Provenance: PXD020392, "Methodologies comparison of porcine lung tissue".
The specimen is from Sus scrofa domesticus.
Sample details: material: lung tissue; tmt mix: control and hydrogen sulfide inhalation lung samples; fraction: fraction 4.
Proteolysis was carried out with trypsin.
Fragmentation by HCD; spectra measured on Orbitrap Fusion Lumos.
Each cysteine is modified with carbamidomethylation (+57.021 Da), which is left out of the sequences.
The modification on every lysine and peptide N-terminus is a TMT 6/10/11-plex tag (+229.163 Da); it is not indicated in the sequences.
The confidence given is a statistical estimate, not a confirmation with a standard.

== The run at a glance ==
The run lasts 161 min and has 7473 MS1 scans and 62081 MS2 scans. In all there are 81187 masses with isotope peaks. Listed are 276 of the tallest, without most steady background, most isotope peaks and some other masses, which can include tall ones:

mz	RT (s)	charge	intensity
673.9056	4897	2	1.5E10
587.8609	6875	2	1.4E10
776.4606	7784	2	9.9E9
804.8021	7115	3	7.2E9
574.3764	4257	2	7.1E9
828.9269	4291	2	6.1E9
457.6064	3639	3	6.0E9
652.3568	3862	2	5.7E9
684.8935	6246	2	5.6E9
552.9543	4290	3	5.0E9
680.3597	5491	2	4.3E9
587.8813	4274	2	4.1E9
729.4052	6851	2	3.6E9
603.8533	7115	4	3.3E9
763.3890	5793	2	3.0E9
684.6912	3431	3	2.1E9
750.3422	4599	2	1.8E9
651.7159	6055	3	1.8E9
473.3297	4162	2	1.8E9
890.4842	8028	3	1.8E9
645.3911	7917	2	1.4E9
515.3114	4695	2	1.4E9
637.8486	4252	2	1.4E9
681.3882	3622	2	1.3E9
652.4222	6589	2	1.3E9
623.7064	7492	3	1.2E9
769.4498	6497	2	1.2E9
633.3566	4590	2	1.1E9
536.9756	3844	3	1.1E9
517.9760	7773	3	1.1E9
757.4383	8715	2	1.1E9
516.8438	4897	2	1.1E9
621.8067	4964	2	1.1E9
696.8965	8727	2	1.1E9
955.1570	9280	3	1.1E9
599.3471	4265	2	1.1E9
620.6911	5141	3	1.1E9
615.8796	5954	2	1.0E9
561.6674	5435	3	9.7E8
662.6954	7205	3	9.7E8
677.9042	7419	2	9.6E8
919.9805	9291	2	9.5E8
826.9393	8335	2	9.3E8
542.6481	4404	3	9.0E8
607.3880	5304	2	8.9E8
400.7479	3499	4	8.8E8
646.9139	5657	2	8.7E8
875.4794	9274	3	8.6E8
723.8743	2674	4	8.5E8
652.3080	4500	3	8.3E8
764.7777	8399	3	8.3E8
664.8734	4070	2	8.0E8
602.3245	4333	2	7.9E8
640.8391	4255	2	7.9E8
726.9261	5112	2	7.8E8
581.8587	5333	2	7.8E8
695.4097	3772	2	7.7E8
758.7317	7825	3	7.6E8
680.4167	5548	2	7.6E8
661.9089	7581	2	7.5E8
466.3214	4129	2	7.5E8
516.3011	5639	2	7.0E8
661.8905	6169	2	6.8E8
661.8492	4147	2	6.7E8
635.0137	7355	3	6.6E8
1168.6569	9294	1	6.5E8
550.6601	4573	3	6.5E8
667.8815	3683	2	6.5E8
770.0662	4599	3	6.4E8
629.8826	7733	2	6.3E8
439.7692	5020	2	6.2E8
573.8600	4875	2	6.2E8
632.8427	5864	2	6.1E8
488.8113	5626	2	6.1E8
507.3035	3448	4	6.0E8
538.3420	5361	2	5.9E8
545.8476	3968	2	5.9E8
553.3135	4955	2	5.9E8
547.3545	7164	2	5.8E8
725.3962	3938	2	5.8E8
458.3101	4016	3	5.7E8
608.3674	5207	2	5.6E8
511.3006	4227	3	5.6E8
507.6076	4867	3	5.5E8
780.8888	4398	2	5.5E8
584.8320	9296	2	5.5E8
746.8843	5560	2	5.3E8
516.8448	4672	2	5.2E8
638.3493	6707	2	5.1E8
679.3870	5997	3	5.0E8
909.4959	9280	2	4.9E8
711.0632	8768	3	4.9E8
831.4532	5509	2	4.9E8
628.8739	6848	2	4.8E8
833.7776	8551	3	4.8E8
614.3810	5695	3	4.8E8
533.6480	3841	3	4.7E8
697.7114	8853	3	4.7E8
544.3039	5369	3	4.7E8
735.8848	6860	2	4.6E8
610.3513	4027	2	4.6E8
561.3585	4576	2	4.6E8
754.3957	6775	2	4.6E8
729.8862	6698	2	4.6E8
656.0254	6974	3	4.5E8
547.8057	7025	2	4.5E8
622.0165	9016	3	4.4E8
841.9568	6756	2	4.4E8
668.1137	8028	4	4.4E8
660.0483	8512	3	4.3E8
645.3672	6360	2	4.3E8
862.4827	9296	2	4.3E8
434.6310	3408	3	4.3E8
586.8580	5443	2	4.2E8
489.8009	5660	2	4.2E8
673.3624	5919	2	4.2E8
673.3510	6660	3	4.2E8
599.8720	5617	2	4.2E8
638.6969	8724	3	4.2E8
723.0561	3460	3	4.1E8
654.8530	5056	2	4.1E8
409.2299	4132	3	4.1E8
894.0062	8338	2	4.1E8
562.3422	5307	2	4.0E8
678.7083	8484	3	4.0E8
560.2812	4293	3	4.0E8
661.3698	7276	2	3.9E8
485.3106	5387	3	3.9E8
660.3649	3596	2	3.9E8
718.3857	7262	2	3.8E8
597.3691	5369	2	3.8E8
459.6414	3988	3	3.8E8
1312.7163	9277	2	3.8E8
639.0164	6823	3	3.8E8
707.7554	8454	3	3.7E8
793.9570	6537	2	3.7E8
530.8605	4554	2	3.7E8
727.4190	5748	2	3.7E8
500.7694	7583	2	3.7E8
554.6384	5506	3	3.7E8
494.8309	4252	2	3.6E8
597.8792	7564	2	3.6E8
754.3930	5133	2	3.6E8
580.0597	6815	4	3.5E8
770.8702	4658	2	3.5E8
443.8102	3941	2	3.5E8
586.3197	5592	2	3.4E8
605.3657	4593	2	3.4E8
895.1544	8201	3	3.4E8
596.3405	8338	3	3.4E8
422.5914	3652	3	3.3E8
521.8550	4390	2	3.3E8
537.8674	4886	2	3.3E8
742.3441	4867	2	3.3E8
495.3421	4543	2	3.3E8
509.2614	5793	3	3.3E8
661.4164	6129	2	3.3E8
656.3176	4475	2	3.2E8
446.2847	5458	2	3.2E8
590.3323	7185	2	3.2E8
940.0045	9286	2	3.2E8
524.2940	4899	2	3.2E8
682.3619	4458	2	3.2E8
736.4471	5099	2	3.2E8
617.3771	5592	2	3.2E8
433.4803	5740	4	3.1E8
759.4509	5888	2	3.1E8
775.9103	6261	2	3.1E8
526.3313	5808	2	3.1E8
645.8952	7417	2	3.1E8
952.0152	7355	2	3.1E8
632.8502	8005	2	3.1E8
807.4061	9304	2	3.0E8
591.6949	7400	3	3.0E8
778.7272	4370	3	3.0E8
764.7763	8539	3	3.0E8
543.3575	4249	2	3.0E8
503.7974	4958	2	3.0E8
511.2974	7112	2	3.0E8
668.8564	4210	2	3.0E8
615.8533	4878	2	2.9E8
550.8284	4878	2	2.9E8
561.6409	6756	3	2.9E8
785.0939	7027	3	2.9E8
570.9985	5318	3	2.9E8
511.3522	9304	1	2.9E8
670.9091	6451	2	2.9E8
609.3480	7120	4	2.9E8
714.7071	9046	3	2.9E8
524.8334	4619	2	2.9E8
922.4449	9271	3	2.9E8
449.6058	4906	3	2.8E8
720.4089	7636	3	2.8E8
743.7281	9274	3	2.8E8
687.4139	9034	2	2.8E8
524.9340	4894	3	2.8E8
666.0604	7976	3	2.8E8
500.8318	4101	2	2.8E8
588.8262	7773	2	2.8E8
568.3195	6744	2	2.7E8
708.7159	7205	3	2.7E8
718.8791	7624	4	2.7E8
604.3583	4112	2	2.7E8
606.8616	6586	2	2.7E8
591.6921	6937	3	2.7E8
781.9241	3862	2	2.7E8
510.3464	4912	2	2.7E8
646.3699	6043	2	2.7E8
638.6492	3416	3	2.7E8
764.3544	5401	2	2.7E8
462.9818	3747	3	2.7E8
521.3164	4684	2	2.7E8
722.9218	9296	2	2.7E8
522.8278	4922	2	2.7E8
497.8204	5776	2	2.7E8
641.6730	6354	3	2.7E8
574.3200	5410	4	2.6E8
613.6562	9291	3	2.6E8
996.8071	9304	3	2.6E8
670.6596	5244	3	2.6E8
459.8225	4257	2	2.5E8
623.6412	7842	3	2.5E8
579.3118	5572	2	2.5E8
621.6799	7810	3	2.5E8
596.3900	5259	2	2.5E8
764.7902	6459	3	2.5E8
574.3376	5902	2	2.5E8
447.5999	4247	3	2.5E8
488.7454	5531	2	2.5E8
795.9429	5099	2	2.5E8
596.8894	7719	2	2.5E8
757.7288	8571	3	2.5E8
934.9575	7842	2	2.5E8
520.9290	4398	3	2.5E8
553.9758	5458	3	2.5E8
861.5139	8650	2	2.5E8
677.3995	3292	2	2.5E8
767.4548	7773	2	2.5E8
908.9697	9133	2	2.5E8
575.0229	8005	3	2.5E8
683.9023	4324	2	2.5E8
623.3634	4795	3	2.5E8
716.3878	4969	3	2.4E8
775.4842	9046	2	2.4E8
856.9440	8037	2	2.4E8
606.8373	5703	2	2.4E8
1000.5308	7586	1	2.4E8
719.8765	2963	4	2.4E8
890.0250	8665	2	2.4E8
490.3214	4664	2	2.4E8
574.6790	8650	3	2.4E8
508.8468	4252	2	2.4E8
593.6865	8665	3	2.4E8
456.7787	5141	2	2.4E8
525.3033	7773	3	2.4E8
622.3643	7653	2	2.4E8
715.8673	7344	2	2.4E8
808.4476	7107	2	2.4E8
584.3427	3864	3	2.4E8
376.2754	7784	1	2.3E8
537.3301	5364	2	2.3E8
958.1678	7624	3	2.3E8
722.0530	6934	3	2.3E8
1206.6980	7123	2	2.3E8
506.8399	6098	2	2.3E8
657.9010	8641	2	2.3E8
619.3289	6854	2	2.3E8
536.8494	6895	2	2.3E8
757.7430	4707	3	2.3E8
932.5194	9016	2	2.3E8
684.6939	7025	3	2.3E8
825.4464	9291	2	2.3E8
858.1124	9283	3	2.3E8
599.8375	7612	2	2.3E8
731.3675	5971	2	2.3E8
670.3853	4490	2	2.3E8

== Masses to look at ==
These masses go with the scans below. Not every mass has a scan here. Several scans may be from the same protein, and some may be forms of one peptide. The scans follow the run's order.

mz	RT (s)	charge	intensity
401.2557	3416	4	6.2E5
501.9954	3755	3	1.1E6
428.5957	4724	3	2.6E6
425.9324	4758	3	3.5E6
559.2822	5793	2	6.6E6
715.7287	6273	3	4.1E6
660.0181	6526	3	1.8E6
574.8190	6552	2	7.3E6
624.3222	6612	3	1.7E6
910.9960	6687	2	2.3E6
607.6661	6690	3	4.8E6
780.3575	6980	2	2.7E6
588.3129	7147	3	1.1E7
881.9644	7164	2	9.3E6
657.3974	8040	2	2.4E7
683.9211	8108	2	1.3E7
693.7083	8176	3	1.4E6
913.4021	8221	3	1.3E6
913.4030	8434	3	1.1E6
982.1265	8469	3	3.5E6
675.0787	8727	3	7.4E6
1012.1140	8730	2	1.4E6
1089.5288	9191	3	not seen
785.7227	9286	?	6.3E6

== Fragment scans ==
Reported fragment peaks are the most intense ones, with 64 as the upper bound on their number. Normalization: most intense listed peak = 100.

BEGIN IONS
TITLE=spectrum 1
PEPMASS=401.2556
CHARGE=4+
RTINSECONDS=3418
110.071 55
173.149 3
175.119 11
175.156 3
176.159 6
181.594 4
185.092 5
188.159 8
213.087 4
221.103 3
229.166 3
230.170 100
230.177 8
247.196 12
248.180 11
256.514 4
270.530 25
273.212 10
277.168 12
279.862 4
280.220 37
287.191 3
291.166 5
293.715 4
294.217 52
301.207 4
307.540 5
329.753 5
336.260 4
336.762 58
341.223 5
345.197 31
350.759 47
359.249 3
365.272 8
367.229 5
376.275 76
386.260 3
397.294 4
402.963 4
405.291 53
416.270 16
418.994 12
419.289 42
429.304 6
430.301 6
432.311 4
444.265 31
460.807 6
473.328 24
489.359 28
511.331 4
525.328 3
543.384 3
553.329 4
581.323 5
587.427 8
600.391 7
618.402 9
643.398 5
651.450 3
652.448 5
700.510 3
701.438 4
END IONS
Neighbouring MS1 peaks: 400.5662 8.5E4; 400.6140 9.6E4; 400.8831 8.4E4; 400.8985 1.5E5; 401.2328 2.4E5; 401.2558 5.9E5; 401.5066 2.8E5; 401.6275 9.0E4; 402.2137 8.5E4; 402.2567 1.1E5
Best match: KLHM(ox)ELK, probability 0.98
From: Rho-associated protein kinase 2 (ROCK2, M3TYT0)
Fragment assignments:
  376.275 y(1)
  489.359 y(2)
  618.402 y(3)
  587.427 b(1)
  294.217 b(1) 2+
  700.510 b(2)
  350.759 b(2) 2+
  419.289 b(3) 2+
  279.862 b(3) 3+
  359.249 y(1)-NH3
  600.391 y(3)-H2O
  701.438 y(4)-CH4SO
  110.071 immonium H
  230.170 tag ion

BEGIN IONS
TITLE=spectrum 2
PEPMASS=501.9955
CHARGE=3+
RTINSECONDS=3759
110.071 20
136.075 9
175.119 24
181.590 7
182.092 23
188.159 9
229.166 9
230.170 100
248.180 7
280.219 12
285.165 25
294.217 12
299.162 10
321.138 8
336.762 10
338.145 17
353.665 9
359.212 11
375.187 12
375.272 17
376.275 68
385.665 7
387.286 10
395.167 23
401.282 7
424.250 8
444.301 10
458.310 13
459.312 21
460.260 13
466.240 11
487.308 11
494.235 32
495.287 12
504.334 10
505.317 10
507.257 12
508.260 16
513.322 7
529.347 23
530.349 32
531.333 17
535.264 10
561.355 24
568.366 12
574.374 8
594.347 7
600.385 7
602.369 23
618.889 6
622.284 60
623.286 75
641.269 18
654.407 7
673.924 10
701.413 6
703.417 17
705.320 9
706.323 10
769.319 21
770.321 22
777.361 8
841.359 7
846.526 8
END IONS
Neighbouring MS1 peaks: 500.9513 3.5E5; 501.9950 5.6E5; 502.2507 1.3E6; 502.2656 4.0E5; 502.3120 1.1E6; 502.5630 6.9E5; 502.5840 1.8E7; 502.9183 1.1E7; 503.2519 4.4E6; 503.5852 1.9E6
Best match: KTLTPEK, probability 0.70
Fragment assignments:
  376.275 y(1)
  505.317 y(2)
  602.369 y(3)
  703.417 y(4)
  294.217 b(1) 2+
  401.282 b(3) 2+
  487.308 y(2)-H2O
  230.170 tag ion
Probable second peptide in the scan: YDDM(ox)AAAM(ox)K/3 at m/z 502.58, with b(2) 508.260, y(3) 594.347, b(3) 623.286, b(4) 770.321, b(5) 841.359

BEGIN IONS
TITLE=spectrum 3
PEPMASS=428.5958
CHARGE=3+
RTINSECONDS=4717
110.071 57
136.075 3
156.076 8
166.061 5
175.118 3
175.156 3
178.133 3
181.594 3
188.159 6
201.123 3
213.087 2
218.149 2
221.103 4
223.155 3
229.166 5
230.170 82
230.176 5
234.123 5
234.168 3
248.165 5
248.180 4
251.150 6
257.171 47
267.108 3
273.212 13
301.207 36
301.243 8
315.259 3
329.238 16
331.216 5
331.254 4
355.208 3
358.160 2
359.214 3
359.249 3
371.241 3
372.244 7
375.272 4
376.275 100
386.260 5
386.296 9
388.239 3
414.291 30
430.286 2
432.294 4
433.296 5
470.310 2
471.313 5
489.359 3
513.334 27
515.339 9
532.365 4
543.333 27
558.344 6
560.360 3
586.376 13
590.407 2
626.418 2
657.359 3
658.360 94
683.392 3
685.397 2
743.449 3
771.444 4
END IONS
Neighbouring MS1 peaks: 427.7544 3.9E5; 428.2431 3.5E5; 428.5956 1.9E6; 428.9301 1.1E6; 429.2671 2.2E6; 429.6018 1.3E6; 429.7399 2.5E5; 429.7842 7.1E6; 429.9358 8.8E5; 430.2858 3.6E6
Best match: ALEDLHK, probability 0.99
From: Transcription factor JunD (JUND, A0A4X1UAA4)
Fragment assignments:
  376.275 y(1)
  513.334 y(2)
  257.171 y(2) 2+
  626.418 y(3)
  301.207 b(1)
  414.291 b(2)
  543.333 b(3)
  658.360 b(4)
  771.444 b(5)
  359.249 y(1)-NH3
  273.212 a(1)
  386.296 a(2)
  515.339 a(3)
  743.449 a(5)
  223.155 int(LH-CO)
  251.150 int(LH)
  358.160 int(LED)
  110.071 immonium H
  230.170 tag ion

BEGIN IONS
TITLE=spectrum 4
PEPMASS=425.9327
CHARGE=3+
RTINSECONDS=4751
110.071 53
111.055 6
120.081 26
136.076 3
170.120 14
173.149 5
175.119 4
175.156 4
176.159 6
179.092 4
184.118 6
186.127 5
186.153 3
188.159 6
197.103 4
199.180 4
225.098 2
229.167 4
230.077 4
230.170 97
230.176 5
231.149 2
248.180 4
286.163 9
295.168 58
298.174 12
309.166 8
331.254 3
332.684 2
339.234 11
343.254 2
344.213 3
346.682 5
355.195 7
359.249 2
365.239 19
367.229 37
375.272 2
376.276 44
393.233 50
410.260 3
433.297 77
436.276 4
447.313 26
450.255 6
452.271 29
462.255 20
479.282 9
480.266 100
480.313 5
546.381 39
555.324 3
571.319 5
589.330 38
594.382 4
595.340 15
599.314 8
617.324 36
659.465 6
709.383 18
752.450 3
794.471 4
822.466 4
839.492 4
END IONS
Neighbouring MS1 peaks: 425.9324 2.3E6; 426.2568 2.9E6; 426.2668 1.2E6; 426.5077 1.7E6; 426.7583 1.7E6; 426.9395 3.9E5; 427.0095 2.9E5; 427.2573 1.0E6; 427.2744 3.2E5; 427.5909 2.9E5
Best match: YSHLIGK, probability 0.98
From: Sperm associated antigen 7 (SPAG7, A0A8W4F9C5)
Fragment assignments:
  376.276 y(1)
  433.297 y(2)
  546.381 y(3)
  659.465 y(4)
  393.233 b(1)
  480.266 b(2)
  617.324 b(3)
  309.166 b(3) 2+
  359.249 y(1)-NH3
  462.255 b(2)-H2O
  599.314 b(3)-H2O
  365.239 a(1)
  452.271 a(2)
  589.330 a(3)
  197.103 int(SH-CO)
  225.098 int(SH)
  110.071 immonium H
  136.076 immonium Y
  230.170 tag ion

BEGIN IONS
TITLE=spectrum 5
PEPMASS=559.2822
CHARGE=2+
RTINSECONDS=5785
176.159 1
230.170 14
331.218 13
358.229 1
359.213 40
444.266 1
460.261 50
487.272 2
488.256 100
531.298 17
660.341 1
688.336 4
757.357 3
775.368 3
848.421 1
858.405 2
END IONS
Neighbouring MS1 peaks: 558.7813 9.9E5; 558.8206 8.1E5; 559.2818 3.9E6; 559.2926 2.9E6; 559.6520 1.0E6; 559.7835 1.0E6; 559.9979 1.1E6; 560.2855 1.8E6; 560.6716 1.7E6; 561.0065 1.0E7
Best match: no confident match

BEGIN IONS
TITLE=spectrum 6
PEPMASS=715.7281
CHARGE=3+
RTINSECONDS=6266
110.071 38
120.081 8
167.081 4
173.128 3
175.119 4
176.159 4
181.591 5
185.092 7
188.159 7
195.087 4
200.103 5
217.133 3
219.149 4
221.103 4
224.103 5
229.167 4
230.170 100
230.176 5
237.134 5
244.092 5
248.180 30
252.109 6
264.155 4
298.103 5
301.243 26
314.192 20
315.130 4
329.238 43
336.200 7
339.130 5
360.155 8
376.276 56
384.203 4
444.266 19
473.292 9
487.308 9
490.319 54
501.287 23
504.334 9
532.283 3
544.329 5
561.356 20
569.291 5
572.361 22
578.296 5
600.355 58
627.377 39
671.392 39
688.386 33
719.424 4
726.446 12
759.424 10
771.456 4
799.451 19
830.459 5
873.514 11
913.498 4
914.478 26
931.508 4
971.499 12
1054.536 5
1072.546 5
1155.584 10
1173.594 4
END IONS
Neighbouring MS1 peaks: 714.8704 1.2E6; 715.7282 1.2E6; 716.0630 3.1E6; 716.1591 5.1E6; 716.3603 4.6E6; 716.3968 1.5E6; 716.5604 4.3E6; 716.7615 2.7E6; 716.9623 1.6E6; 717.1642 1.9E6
Best match: VDGVAQDGTTVFVHNK, probability 0.99
From: Transmembrane protein 181 (A0A8D1XAL6)
Fragment assignments:
  376.276 y(1)
  490.319 y(2)
  627.377 y(3)
  314.192 y(3) 2+
  726.446 y(4)
  873.514 y(5)
  329.238 b(1)
  444.266 b(2)
  501.287 b(3)
  600.355 b(4)
  671.392 b(5)
  799.451 b(6)
  914.478 b(7)
  971.499 b(8)
  1072.546 b(9)
  1173.594 b(10)
  1054.536 b(9)-H2O
  1155.584 b(10)-H2O
  301.243 a(1)
  473.292 a(3)
  572.361 a(4)
  771.456 a(6)
  200.103 int(AQ)
  237.134 int(VH)
  244.092 int(QD)
  252.109 int(HN)
  315.130 int(AQD)
  384.203 int(FVH)
  110.071 immonium H
  120.081 immonium F
  230.170 tag ion

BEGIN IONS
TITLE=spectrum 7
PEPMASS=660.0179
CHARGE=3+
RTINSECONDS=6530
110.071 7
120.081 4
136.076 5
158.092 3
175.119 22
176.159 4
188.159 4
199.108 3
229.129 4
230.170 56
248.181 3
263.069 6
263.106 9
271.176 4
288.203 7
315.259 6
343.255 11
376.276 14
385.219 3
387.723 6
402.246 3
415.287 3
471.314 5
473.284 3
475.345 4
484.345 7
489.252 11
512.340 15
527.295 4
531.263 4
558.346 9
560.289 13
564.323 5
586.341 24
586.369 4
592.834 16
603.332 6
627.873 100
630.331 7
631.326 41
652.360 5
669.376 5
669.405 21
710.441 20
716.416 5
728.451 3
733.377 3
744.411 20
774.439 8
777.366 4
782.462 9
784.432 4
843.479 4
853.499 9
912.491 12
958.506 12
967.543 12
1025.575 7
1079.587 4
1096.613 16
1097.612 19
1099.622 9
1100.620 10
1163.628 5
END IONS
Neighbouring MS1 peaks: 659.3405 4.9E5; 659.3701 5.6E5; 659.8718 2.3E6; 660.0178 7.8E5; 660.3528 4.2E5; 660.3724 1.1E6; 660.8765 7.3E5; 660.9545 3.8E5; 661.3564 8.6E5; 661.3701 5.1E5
Best match: no reliable match

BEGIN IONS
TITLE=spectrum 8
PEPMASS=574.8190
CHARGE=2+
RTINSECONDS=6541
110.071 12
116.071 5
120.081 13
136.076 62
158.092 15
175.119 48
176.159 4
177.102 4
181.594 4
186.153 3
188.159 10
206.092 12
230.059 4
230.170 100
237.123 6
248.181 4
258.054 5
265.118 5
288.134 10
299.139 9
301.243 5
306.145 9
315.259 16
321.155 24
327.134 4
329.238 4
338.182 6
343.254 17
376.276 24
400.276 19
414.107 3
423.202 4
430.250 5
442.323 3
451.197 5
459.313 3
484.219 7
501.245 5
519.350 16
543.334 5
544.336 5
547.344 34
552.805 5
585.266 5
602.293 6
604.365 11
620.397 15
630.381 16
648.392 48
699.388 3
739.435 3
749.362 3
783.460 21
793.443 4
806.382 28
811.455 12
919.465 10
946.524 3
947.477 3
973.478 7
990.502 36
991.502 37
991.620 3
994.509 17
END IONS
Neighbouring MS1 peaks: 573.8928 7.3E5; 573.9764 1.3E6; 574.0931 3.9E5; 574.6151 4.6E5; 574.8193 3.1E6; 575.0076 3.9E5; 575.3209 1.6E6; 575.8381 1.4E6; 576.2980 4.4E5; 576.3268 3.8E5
Best match: IGFTYYR, probability 0.99
From: Rho-associated protein kinase 2 (ROCK2, M3TYT0)
Fragment assignments:
  175.119 y(1)
  338.182 y(2)
  501.245 y(3)
  602.293 y(4)
  749.362 y(5)
  806.382 y(6)
  343.254 b(1)
  400.276 b(2)
  547.344 b(3)
  648.392 b(4)
  811.455 b(5)
  158.092 y(1)-NH3
  321.155 y(2)-NH3
  484.219 y(3)-NH3
  585.266 y(4)-NH3
  630.381 b(4)-H2O
  793.443 b(5)-H2O
  315.259 a(1)
  519.350 a(3)
  620.397 a(4)
  783.460 a(5)
  237.123 int(TY-CO)
  265.118 int(TY)
  288.134 int(GFT-H2O)
  299.139 int(YY-CO)
  306.145 int(GFT)
  327.134 int(YY)
  120.081 immonium F
  136.076 immonium Y
  230.170 tag ion

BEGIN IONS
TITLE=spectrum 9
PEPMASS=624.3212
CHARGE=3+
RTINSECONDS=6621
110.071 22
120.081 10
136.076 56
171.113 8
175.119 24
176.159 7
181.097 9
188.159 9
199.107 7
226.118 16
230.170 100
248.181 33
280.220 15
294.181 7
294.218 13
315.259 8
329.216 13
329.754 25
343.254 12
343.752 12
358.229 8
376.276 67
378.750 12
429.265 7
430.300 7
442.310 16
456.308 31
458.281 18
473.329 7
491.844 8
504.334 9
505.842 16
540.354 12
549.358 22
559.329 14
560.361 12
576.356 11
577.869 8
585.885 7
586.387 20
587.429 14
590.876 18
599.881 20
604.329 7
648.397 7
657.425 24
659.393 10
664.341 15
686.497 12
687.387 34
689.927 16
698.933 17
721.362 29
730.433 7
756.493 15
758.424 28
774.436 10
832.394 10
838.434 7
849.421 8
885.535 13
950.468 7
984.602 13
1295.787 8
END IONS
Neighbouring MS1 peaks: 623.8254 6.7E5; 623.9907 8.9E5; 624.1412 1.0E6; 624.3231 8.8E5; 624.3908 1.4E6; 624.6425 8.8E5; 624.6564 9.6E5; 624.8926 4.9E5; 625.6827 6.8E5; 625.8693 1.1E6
Best match: IDTQAYTQGPTFSGR, probability 0.99
From: Heterogeneous nuclear ribonucleoprotein U like 1 (HNRNPUL1, A0A8D0VX06)
Fragment assignments:
  175.119 y(1)
  664.341 y(6)
  721.362 y(7)
  849.421 y(8)
  950.468 y(9)
  343.254 b(1)
  458.281 b(2)
  559.329 b(3)
  687.387 b(4)
  758.424 b(5)
  832.394 y(8)-NH3
  315.259 a(1)
  659.393 a(4)
  730.433 a(5)
  120.081 immonium F
  136.076 immonium Y
  230.170 tag ion

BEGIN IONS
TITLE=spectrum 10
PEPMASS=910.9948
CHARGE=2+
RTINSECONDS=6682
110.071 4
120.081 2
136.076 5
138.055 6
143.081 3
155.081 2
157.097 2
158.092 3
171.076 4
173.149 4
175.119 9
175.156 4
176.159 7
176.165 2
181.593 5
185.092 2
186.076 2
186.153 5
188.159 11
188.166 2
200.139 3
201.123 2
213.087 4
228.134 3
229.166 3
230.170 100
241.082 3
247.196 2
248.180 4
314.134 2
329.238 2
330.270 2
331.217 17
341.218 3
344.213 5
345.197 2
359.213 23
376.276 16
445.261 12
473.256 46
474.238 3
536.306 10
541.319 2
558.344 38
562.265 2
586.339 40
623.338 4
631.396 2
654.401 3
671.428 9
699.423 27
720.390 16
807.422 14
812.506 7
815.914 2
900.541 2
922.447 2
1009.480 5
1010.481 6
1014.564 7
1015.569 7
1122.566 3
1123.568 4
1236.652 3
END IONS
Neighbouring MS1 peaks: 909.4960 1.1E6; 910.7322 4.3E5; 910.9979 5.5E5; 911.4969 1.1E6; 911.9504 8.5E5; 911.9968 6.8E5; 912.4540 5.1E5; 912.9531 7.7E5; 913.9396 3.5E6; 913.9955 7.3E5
Best match: ENLLLSDSPSCK, probability 0.99
From: Rho-associated protein kinase 2 (ROCK2, M3TYT0)
Fragment assignments:
  376.276 y(1)
  536.306 y(2)
  623.338 y(3)
  720.390 y(4)
  807.422 y(5)
  922.447 y(6)
  1009.480 y(7)
  1122.566 y(8)
  359.213 b(1)
  473.256 b(2)
  586.339 b(3)
  699.423 b(4)
  812.506 b(5)
  1014.564 b(7)
  331.217 a(1)
  445.261 a(2)
  558.344 a(3)
  671.428 a(4)
  157.097 int(SP-CO)
  185.092 int(SP)
  200.139 int(NL-CO)
  201.123 int(LS)
  228.134 int(NL)
  341.218 int(NLL)
  230.170 tag ion
  1010.481 y(7) iso1
  1015.569 b(7) iso1
  1123.568 y(8) iso1

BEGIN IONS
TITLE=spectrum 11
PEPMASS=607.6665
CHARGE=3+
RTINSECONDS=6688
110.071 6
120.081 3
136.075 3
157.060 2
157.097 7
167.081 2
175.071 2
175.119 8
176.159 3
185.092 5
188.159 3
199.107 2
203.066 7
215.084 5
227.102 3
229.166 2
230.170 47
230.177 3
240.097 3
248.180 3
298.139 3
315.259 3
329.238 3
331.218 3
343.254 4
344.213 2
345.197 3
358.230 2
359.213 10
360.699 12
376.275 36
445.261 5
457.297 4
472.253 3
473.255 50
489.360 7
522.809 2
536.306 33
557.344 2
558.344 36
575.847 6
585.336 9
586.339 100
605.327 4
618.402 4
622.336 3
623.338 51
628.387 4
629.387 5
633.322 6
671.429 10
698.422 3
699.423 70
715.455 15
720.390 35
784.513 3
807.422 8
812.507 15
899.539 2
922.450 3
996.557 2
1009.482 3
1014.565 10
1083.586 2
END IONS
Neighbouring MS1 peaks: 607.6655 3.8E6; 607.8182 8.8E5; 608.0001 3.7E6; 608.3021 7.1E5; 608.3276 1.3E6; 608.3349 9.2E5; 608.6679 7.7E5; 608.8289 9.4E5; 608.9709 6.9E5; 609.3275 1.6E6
Same neutral mass as scan 10, at another charge and at about the same time. The peaks in common include scan 10's b(7), y(1), y(2), y(3), y(4), y(5), y(6) and y(7).
Best match: ENLLLSDSPSCK, probability 0.99
From: Rho-associated protein kinase 2 (ROCK2, M3TYT0)
Fragment assignments:
  376.275 y(1)
  536.306 y(2)
  623.338 y(3)
  720.390 y(4)
  360.699 y(4) 2+
  807.422 y(5)
  922.450 y(6)
  1009.482 y(7)
  359.213 b(1)
  473.255 b(2)
  586.339 b(3)
  699.423 b(4)
  812.507 b(5)
  899.539 b(6)
  1014.565 b(7)
  605.327 y(3)-H2O
  996.557 b(7)-H2O
  1083.586 b(8)-H2O
  331.218 a(1)
  445.261 a(2)
  558.344 a(3)
  671.429 a(4)
  784.513 a(5)
  157.097 int(SP-CO)
  167.081 int(SP-H2O)
  175.071 int(SD-CO)
  185.092 int(SP)
  203.066 int(SD)
  230.170 tag ion

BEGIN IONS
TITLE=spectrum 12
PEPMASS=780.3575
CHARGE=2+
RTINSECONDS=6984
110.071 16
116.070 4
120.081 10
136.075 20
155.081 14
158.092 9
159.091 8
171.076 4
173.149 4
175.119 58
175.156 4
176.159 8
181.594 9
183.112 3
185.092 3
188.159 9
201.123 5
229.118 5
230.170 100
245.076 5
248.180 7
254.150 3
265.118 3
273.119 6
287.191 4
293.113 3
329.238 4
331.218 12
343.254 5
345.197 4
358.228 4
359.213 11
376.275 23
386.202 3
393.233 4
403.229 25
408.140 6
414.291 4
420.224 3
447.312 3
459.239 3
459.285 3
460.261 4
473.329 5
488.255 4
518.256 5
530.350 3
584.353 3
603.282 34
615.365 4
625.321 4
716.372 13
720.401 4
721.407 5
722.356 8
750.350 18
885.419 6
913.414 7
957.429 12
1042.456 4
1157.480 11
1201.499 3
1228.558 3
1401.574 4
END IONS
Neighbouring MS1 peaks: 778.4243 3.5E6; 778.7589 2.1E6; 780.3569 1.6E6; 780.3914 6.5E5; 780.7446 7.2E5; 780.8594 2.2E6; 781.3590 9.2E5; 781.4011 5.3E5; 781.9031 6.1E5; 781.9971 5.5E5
Best match: EEDFYEDLDR, probability 0.99
From: Guanylate cyclase soluble subunit beta-1 (GUCY1B1, A0A8D0M8W6)
Fragment assignments:
  175.119 y(1)
  403.229 y(3)
  518.256 y(4)
  957.429 y(7)
  1201.499 y(9)
  359.213 b(1)
  488.255 b(2)
  603.282 b(3)
  750.350 b(4)
  913.414 b(5)
  1042.456 b(6)
  1157.480 b(7)
  158.092 y(1)-NH3
  273.119 y(2)-NH3
  386.202 y(3)-NH3
  331.218 a(1)
  460.261 a(2)
  722.356 a(4)
  885.419 a(5)
  201.123 int(DL-CO)
  229.118 int(DL)
  245.076 int(ED)
  265.118 int(YE-CO)
  293.113 int(YE)
  408.140 int(YED)
  120.081 immonium F
  136.075 immonium Y
  230.170 tag ion

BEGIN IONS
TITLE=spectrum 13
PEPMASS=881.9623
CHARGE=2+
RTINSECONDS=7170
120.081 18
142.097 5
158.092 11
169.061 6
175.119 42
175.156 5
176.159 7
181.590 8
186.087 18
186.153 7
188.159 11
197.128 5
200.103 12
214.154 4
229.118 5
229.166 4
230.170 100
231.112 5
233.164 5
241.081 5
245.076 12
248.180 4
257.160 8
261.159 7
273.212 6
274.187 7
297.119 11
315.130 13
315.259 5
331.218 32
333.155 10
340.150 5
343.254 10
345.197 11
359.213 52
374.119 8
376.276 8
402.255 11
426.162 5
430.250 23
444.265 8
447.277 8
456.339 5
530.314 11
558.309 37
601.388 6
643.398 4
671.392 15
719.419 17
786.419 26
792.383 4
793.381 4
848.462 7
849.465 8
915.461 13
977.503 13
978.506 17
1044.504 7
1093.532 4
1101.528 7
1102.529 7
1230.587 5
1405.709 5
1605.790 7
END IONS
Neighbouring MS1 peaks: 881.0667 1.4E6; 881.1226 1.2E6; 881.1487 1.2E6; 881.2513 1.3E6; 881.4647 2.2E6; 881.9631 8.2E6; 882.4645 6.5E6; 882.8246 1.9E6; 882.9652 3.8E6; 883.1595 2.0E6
Best match: EAQLDEEGQFLVR, probability 0.99
From: Guanylate cyclase soluble subunit beta-1 (GUCY1B1, A0A8D0M8W6)
Fragment assignments:
  175.119 y(1)
  274.187 y(2)
  719.419 y(6)
  848.462 y(7)
  977.503 y(8)
  359.213 b(1)
  430.250 b(2)
  558.309 b(3)
  671.392 b(4)
  786.419 b(5)
  915.461 b(6)
  1044.504 b(7)
  1101.528 b(8)
  158.092 y(1)-NH3
  257.160 y(2)-NH3
  331.218 a(1)
  402.255 a(2)
  530.314 a(3)
  643.398 a(4)
  186.087 int(GQ)
  200.103 int(AQ)
  229.118 int(LD)
  233.164 int(FL-CO)
  245.076 int(DE)
  261.159 int(FL)
  297.119 int(EGQ-H2O)
  315.130 int(EGQ)
  333.155 int(GQF)
  374.119 int(DEE)
  120.081 immonium F
  230.170 tag ion
  849.465 y(7) iso1
  1102.529 b(8) iso1

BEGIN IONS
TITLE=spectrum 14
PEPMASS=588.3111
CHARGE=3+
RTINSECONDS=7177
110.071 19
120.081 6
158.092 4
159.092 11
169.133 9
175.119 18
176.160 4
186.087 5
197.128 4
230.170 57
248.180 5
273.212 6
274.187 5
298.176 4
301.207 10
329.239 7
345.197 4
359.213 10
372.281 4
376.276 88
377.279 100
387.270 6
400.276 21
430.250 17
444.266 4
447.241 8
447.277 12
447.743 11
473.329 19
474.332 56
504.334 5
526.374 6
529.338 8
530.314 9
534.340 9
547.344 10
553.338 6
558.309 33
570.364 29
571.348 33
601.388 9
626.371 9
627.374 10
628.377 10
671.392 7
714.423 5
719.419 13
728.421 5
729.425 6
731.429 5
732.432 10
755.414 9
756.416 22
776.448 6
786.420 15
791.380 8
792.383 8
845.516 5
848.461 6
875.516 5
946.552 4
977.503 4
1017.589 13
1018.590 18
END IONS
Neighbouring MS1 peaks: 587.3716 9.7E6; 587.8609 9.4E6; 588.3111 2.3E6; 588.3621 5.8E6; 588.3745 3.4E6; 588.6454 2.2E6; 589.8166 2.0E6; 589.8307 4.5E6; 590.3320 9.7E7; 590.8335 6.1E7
Same neutral mass as scan 13, at another charge and at about the same time. Shared peaks include that scan's b(3), b(4), b(5), y(1), y(2), y(6), y(7) and y(8).
Best match: EAQLDEEGQFLVR, probability 0.99
From: Guanylate cyclase soluble subunit beta-1 (GUCY1B1, A0A8D0M8W6)
Fragment assignments:
  175.119 y(1)
  274.187 y(2)
  387.270 y(3)
  534.340 y(4)
  719.419 y(6)
  848.461 y(7)
  977.503 y(8)
  359.213 b(1)
  430.250 b(2)
  558.309 b(3)
  671.392 b(4)
  786.420 b(5)
  158.092 y(1)-NH3
  530.314 a(3)
  120.081 immonium F
  230.170 tag ion

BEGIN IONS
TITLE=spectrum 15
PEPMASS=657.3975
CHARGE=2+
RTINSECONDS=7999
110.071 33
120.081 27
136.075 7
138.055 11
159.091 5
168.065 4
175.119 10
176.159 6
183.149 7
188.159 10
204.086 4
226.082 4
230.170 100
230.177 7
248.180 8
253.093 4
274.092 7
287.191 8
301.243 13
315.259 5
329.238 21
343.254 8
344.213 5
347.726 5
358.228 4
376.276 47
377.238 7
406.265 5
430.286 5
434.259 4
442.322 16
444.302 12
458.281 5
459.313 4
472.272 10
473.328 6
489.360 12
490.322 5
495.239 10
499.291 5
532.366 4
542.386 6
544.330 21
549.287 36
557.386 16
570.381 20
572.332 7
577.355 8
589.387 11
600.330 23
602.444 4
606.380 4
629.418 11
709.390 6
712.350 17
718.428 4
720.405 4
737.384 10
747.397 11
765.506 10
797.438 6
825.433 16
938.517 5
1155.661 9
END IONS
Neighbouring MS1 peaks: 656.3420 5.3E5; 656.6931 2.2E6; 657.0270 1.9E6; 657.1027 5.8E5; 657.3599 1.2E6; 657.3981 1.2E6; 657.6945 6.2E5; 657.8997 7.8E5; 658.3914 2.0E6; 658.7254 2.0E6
Best match: GFDYLLK, probability 0.99
From: Eukaryotic elongation factor 2 kinase (EEF2K, A0A0B8RZL6)
Fragment assignments:
  376.276 y(1)
  489.360 y(2)
  602.444 y(3)
  765.506 y(4)
  287.191 b(1)
  434.259 b(2)
  549.287 b(3)
  712.350 b(4)
  825.433 b(5)
  938.517 b(6)
  406.265 a(2)
  797.438 a(5)
  120.081 immonium F
  136.075 immonium Y
  230.170 tag ion

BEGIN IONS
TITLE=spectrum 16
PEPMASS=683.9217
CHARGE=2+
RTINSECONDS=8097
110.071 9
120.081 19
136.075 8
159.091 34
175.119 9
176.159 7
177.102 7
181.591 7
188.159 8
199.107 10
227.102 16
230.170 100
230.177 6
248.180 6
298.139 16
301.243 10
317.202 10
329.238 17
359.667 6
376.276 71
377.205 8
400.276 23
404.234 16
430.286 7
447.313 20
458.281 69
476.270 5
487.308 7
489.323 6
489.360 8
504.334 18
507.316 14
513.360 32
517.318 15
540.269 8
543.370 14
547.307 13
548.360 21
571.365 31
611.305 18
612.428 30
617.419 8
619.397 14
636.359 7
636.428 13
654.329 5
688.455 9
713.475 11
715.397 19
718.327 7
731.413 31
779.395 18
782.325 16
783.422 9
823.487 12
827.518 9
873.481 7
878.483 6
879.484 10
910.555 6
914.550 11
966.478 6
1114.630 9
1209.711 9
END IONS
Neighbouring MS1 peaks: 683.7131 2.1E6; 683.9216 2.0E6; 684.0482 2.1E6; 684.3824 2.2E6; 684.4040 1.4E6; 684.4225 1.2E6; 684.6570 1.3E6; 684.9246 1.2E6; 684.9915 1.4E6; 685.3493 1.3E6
Best match: SSLVDFIK, probability 0.99
From: Solute carrier organic anion transporter family member (SLCO2A1, Q2QEH5)
Fragment assignments:
  376.276 y(1)
  489.360 y(2)
  636.428 y(3)
  317.202 b(1)
  404.234 b(2)
  517.318 b(3)
  731.413 b(5)
  878.483 b(6)
  619.397 y(3)-NH3
  489.323 a(3)
  120.081 immonium F
  230.170 tag ion
Probable second peptide in the scan: VAIVTGGTEGIGFATAK/3 at m/z 684.07, with b(2) 400.276, y(2) 447.313, b(3) 513.360, y(3) 548.360, b(4) 612.428, b(5) 713.475, y(6) 823.487, b(7) 827.518, b(10) 1114.630

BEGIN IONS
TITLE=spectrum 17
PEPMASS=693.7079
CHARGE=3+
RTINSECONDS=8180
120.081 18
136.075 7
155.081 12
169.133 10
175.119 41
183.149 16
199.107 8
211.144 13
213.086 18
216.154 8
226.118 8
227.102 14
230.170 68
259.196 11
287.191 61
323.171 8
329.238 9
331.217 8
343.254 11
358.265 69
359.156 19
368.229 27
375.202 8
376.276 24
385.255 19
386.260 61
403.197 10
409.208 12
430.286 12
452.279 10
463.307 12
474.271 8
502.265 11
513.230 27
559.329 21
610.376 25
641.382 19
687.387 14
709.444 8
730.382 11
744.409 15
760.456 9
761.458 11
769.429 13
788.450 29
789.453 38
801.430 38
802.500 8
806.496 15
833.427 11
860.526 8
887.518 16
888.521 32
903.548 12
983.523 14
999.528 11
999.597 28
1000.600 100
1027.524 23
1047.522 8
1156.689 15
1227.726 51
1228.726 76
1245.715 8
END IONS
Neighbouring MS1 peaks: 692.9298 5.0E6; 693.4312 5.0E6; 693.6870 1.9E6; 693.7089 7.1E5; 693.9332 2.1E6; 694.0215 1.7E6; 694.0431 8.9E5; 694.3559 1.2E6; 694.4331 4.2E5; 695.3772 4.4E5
Best match: IM(ox)VEDVDEPPVFSK, probability 0.90
From: Cadherin-6 (CDH6, A0A8D0I4Q8)
Fragment assignments:
  376.276 y(1)
  463.307 y(2)
  610.376 y(3)
  709.444 y(4)
  806.496 y(5)
  903.548 y(6)
  452.279 y(6) 2+
  343.254 b(1)
  833.427 b(5)
  1047.522 b(7)
  358.265 y(1)-H2O
  769.429 b(5)-CH4SO
  983.523 b(7)-CH4SO
  120.081 immonium F
  230.170 tag ion
Probable second peptide in the scan: GVPTGFVLPIR/2 at m/z 692.93, with y(1) 175.119, y(3) 385.255, b(2) 386.260, b(5) 641.382, b(6) 788.450, b(7) 887.518, y(9) 999.597, b(8) 1000.600

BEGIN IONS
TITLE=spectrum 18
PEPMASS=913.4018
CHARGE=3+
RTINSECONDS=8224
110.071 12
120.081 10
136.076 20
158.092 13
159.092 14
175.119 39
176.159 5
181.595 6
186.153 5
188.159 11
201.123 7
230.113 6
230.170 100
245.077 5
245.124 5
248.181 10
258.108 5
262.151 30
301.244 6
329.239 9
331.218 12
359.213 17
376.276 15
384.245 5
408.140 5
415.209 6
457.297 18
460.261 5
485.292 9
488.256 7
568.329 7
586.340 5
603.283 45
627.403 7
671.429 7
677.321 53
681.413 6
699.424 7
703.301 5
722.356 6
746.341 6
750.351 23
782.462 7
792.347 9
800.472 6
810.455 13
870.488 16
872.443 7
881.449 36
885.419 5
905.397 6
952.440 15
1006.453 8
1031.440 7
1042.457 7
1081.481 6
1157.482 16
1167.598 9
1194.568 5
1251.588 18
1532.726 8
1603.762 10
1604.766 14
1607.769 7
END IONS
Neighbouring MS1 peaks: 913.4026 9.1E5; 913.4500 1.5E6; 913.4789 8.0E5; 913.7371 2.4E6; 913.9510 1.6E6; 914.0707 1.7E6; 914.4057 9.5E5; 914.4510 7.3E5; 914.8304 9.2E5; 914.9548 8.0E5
Compared with scan 12, this peptide measures about 1178.48 Da heavier. The peaks in common include scan 12's b(1), b(2), b(3), b(4), b(6), b(7) and y(1).
Best match: EEDFYEDLDRFEEN(deam)GTQESR, probability 0.99
From: Guanylate cyclase soluble subunit beta-1 (GUCY1B1, A0A8D0M8W6)
Fragment assignments:
  175.119 y(1)
  262.151 y(2)
  677.321 y(6)
  792.347 y(7)
  359.213 b(1)
  488.256 b(2)
  603.283 b(3)
  750.351 b(4)
  1042.457 b(6)
  1157.482 b(7)
  1031.440 b(14) 2+
  158.092 y(1)-NH3
  245.124 y(2)-NH3
  331.218 a(1)
  460.261 a(2)
  722.356 a(4)
  408.140 int(YED)
  120.081 immonium F
  136.076 immonium Y
  230.170 tag ion

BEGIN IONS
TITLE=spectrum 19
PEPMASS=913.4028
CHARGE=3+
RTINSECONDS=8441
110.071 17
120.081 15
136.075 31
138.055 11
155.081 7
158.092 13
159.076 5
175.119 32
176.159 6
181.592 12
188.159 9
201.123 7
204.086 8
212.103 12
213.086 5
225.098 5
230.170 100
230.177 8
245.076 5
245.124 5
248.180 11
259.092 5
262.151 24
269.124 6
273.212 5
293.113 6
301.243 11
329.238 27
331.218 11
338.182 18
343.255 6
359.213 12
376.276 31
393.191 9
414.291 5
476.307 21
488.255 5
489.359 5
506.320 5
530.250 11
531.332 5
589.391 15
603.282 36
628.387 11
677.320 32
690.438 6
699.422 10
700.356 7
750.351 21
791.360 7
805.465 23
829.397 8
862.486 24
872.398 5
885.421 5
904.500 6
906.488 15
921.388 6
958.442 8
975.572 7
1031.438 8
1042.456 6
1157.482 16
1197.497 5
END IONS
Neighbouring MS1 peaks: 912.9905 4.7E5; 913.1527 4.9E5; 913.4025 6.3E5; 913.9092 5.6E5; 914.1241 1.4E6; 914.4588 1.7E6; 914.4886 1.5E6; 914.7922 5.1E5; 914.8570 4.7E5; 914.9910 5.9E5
The same precursor as scan 18, but 4 min later. Recurring here: that scan's b(3), b(4), b(6), b(7), b(14) 2+, y(1), y(2) and y(6).
Best match: EEDFYEDLDRFEEN(deam)GTQESR, probability 0.98
From: Guanylate cyclase soluble subunit beta-1 (GUCY1B1, A0A8D0M8W6)
Fragment assignments:
  175.119 y(1)
  262.151 y(2)
  677.320 y(6)
  921.388 y(8)
  1197.497 y(10)
  791.360 y(13) 2+
  359.213 b(1)
  488.255 b(2)
  603.282 b(3)
  750.351 b(4)
  1042.456 b(6)
  1157.482 b(7)
  1031.438 b(14) 2+
  158.092 y(1)-NH3
  245.124 y(2)-NH3
  331.218 a(1)
  120.081 immonium F
  136.075 immonium Y
  230.170 tag ion

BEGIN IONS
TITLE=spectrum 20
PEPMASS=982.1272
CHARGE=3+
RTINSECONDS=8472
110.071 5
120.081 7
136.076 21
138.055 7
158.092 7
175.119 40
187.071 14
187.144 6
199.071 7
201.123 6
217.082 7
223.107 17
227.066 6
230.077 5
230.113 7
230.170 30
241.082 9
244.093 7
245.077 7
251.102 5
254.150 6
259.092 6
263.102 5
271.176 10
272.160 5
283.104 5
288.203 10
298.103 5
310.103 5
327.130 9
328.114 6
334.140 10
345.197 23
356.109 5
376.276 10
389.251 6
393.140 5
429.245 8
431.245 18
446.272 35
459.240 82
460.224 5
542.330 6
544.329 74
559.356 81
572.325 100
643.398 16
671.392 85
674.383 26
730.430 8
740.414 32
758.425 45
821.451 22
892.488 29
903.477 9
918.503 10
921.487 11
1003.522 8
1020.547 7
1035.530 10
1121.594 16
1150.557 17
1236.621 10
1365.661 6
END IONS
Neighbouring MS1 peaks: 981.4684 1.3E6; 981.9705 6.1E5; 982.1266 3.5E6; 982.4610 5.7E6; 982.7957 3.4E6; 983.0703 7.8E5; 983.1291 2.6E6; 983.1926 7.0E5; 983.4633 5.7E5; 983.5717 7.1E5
Best match: DNIVSYNDEGGGEEDTQAFDIGTLR, probability 0.99
From: Cadherin-6 (CDH6, A0A8D0I4Q8)
Fragment assignments:
  175.119 y(1)
  288.203 y(2)
  389.251 y(3)
  446.272 y(4)
  559.356 y(5)
  674.383 y(6)
  821.451 y(7)
  892.488 y(8)
  1020.547 y(9)
  1121.594 y(10)
  1236.621 y(11)
  1365.661 y(12)
  345.197 b(1)
  459.240 b(2)
  572.325 b(3)
  671.392 b(4)
  758.425 b(5)
  921.487 b(6)
  1035.530 b(7)
  1150.557 b(8)
  158.092 y(1)-NH3
  271.176 y(2)-NH3
  429.245 y(4)-NH3
  542.330 y(5)-NH3
  1003.522 y(9)-NH3
  740.414 b(5)-H2O
  903.477 b(6)-H2O
  431.245 a(2)
  544.329 a(3)
  643.398 a(4)
  730.430 a(5)
  187.071 int(EG)
  199.071 int(DT-H2O)
  217.082 int(DT)
  223.107 int(SY-CO)
  227.066 int(DE-H2O)
  230.077 int(ND)
  230.113 int(TQ)
  241.082 int(EE-H2O)
  244.093 int(EGG)
  245.077 int(DE)
  251.102 int(SY)
  254.150 int(IGT-H2O)
  259.092 int(EE)
  263.102 int(FD)
  272.160 int(IGT)
  334.140 int(AFD)
  393.140 int(YND)
  120.081 immonium F
  136.076 immonium Y
  230.170 tag ion

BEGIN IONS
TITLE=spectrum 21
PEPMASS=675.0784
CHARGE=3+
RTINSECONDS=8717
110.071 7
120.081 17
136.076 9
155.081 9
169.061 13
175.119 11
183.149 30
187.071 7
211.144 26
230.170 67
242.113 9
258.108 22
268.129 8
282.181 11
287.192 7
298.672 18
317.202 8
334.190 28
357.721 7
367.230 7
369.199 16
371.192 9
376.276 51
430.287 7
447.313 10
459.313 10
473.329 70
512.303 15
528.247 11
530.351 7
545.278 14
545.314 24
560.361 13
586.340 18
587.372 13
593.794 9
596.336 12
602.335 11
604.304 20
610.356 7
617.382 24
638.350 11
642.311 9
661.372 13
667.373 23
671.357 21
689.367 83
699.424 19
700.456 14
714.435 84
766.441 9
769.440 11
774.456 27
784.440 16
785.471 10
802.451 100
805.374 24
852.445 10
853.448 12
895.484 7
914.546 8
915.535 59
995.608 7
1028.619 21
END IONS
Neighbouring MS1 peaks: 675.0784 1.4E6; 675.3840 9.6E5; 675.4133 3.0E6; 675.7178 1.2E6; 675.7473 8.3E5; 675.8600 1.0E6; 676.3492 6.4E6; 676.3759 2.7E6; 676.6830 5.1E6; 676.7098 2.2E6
Best match: SIDGSIILPLAPGSPK, probability 0.99
From: Endoplasmic reticulum transmembrane helix translocase (A0A8D1D0B3)
Fragment assignments:
  376.276 y(1)
  473.329 y(2)
  560.361 y(3)
  617.382 y(4)
  714.435 y(5)
  357.721 y(5) 2+
  785.471 y(6)
  995.608 y(8)
  317.202 b(1)
  430.287 b(2)
  545.314 b(3)
  602.335 b(4)
  689.367 b(5)
  802.451 b(6)
  915.535 b(7)
  1028.619 b(8)
  671.357 b(5)-H2O
  784.440 b(6)-H2O
  661.372 a(5)
  774.456 a(6)
  155.081 int(PG)
  183.149 int(LP-CO)
  211.144 int(LP)
  242.113 int(PGS)
  282.181 int(PLA)
  230.170 tag ion

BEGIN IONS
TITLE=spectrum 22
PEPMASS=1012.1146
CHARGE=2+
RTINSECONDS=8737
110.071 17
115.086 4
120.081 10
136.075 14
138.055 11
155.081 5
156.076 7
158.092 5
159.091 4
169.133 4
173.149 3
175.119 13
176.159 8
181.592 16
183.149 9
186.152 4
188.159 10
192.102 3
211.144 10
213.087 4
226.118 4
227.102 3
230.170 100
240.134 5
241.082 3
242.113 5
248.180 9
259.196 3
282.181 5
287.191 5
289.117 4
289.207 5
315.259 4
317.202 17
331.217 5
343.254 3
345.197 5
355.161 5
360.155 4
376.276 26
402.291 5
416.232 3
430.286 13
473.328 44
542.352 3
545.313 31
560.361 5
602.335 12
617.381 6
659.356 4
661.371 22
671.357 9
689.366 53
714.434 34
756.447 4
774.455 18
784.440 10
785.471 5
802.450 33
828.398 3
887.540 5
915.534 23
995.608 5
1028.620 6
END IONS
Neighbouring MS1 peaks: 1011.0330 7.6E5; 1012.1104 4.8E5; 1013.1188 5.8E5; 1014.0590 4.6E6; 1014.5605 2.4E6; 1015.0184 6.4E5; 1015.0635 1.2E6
The same neutral mass as scan 21, in a different charge state and at about the same time. Shared peaks include scan 21's b(8), y(1), y(2), y(3), y(4), y(5), y(6) and y(8).
Best match: SIDGSIILPLAPGSPK, probability 0.99
From: Endoplasmic reticulum transmembrane helix translocase (A0A8D1D0B3)
Fragment assignments:
  376.276 y(1)
  473.328 y(2)
  560.361 y(3)
  617.381 y(4)
  714.434 y(5)
  785.471 y(6)
  995.608 y(8)
  317.202 b(1)
  430.286 b(2)
  545.313 b(3)
  602.335 b(4)
  689.366 b(5)
  802.450 b(6)
  915.534 b(7)
  1028.620 b(8)
  542.352 y(3)-H2O
  671.357 b(5)-H2O
  784.440 b(6)-H2O
  289.207 a(1)
  402.291 a(2)
  661.371 a(5)
  774.455 a(6)
  887.540 a(7)
  155.081 int(PG)
  183.149 int(LP-CO)
  211.144 int(LP)
  226.118 int(APG)
  242.113 int(PGS)
  282.181 int(PLA)
  230.170 tag ion

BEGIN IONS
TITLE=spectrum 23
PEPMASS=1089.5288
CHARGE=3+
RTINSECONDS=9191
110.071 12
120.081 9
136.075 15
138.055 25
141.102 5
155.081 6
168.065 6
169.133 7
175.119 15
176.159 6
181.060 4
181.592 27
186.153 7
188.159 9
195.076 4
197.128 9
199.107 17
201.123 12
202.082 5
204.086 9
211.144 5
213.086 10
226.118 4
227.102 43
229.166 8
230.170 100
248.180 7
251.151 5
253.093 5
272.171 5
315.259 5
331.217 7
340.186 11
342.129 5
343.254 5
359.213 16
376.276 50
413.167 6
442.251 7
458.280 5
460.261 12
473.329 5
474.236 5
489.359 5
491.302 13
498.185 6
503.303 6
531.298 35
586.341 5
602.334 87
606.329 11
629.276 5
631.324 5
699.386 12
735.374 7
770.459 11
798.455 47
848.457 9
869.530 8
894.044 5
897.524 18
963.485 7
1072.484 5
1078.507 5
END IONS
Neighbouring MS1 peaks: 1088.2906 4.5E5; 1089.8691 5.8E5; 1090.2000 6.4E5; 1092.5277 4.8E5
Best match: ETAAPVVPELSSDIDSSNFDDIEDDK, probability 0.99
From: Rho-associated protein kinase 2 (ROCK2, M3TYT0)
Fragment assignments:
  376.276 y(1)
  491.302 y(2)
  606.329 y(3)
  735.374 y(4)
  848.457 y(5)
  963.485 y(6)
  1078.507 y(7)
  1072.484 y(17) 2+
  359.213 b(1)
  460.261 b(2)
  531.298 b(3)
  602.334 b(4)
  699.386 b(5)
  798.455 b(6)
  897.524 b(7)
  442.251 b(2)-H2O
  331.217 a(1)
  503.303 a(3)
  770.459 a(6)
  869.530 a(7)
  169.133 int(PV-CO)
  197.128 int(PV)
  199.107 int(PE-CO)
  201.123 int(LS)
  202.082 int(SN)
  227.102 int(PE)
  340.186 int(PEL)
  629.276 int(PELSSD)
  120.081 immonium F
  230.170 tag ion

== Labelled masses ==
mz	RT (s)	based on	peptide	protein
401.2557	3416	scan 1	KLHM(ox)ELK	ROCK2
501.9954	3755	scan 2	KTLTPEK (uncertain)	-
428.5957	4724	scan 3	ALEDLHK	JUND
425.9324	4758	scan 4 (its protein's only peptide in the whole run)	YSHLIGK	SPAG7 (rests on one peptide)
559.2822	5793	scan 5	unassigned	-
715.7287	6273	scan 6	VDGVAQDGTTVFVHNK	Transmembrane protein 181 (A0A8D1XAL6)
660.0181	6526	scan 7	unassigned	-
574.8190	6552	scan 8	IGFTYYR	ROCK2
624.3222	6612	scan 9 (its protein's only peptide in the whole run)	IDTQAYTQGPTFSGR	HNRNPUL1 (rests on one peptide)
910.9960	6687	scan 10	ENLLLSDSPSCK	ROCK2
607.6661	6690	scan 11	ENLLLSDSPSCK	ROCK2
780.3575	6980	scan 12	EEDFYEDLDR	GUCY1B1
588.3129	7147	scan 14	EAQLDEEGQFLVR	GUCY1B1
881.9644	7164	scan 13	EAQLDEEGQFLVR	GUCY1B1
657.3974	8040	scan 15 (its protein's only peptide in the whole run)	GFDYLLK	EEF2K (rests on one peptide)
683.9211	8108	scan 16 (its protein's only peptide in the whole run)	SSLVDFIK	SLCO2A1 (rests on one peptide)
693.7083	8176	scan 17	IM(ox)VEDVDEPPVFSK	CDH6
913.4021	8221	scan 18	EEDFYEDLDRFEEN(deam)GTQESR	GUCY1B1
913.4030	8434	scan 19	EEDFYEDLDRFEEN(deam)GTQESR	GUCY1B1
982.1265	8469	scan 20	DNIVSYNDEGGGEEDTQAFDIGTLR	CDH6
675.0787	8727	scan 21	SIDGSIILPLAPGSPK	Endoplasmic reticulum transmembrane helix translocase (A0A8D1D0B3)
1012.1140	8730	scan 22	SIDGSIILPLAPGSPK	Endoplasmic reticulum transmembrane helix translocase (A0A8D1D0B3)
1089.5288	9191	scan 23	ETAAPVVPELSSDIDSSNFDDIEDDK	ROCK2
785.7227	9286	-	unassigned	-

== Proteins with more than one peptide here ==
- Scans 1, 8, 10, 11 and 23: 4 peptides of Rho-associated protein kinase 2 (ROCK2, M3TYT0). These scans cover residues 366-391, 411-429 and 1065-1071 of its 1388 residues.
- Scans 12, 13, 14, 18 and 19: 3 peptides of Guanylate cyclase soluble subunit beta-1 (GUCY1B1, A0A8D0M8W6). These scans cover residues 28-40 and 188-207 of its 649 residues.
- Scans 17 and 20: 2 peptides of Cadherin-6 (CDH6, A0A8D0I4Q8). These scans cover residues 372-385 and 654-678 of its 790 residues.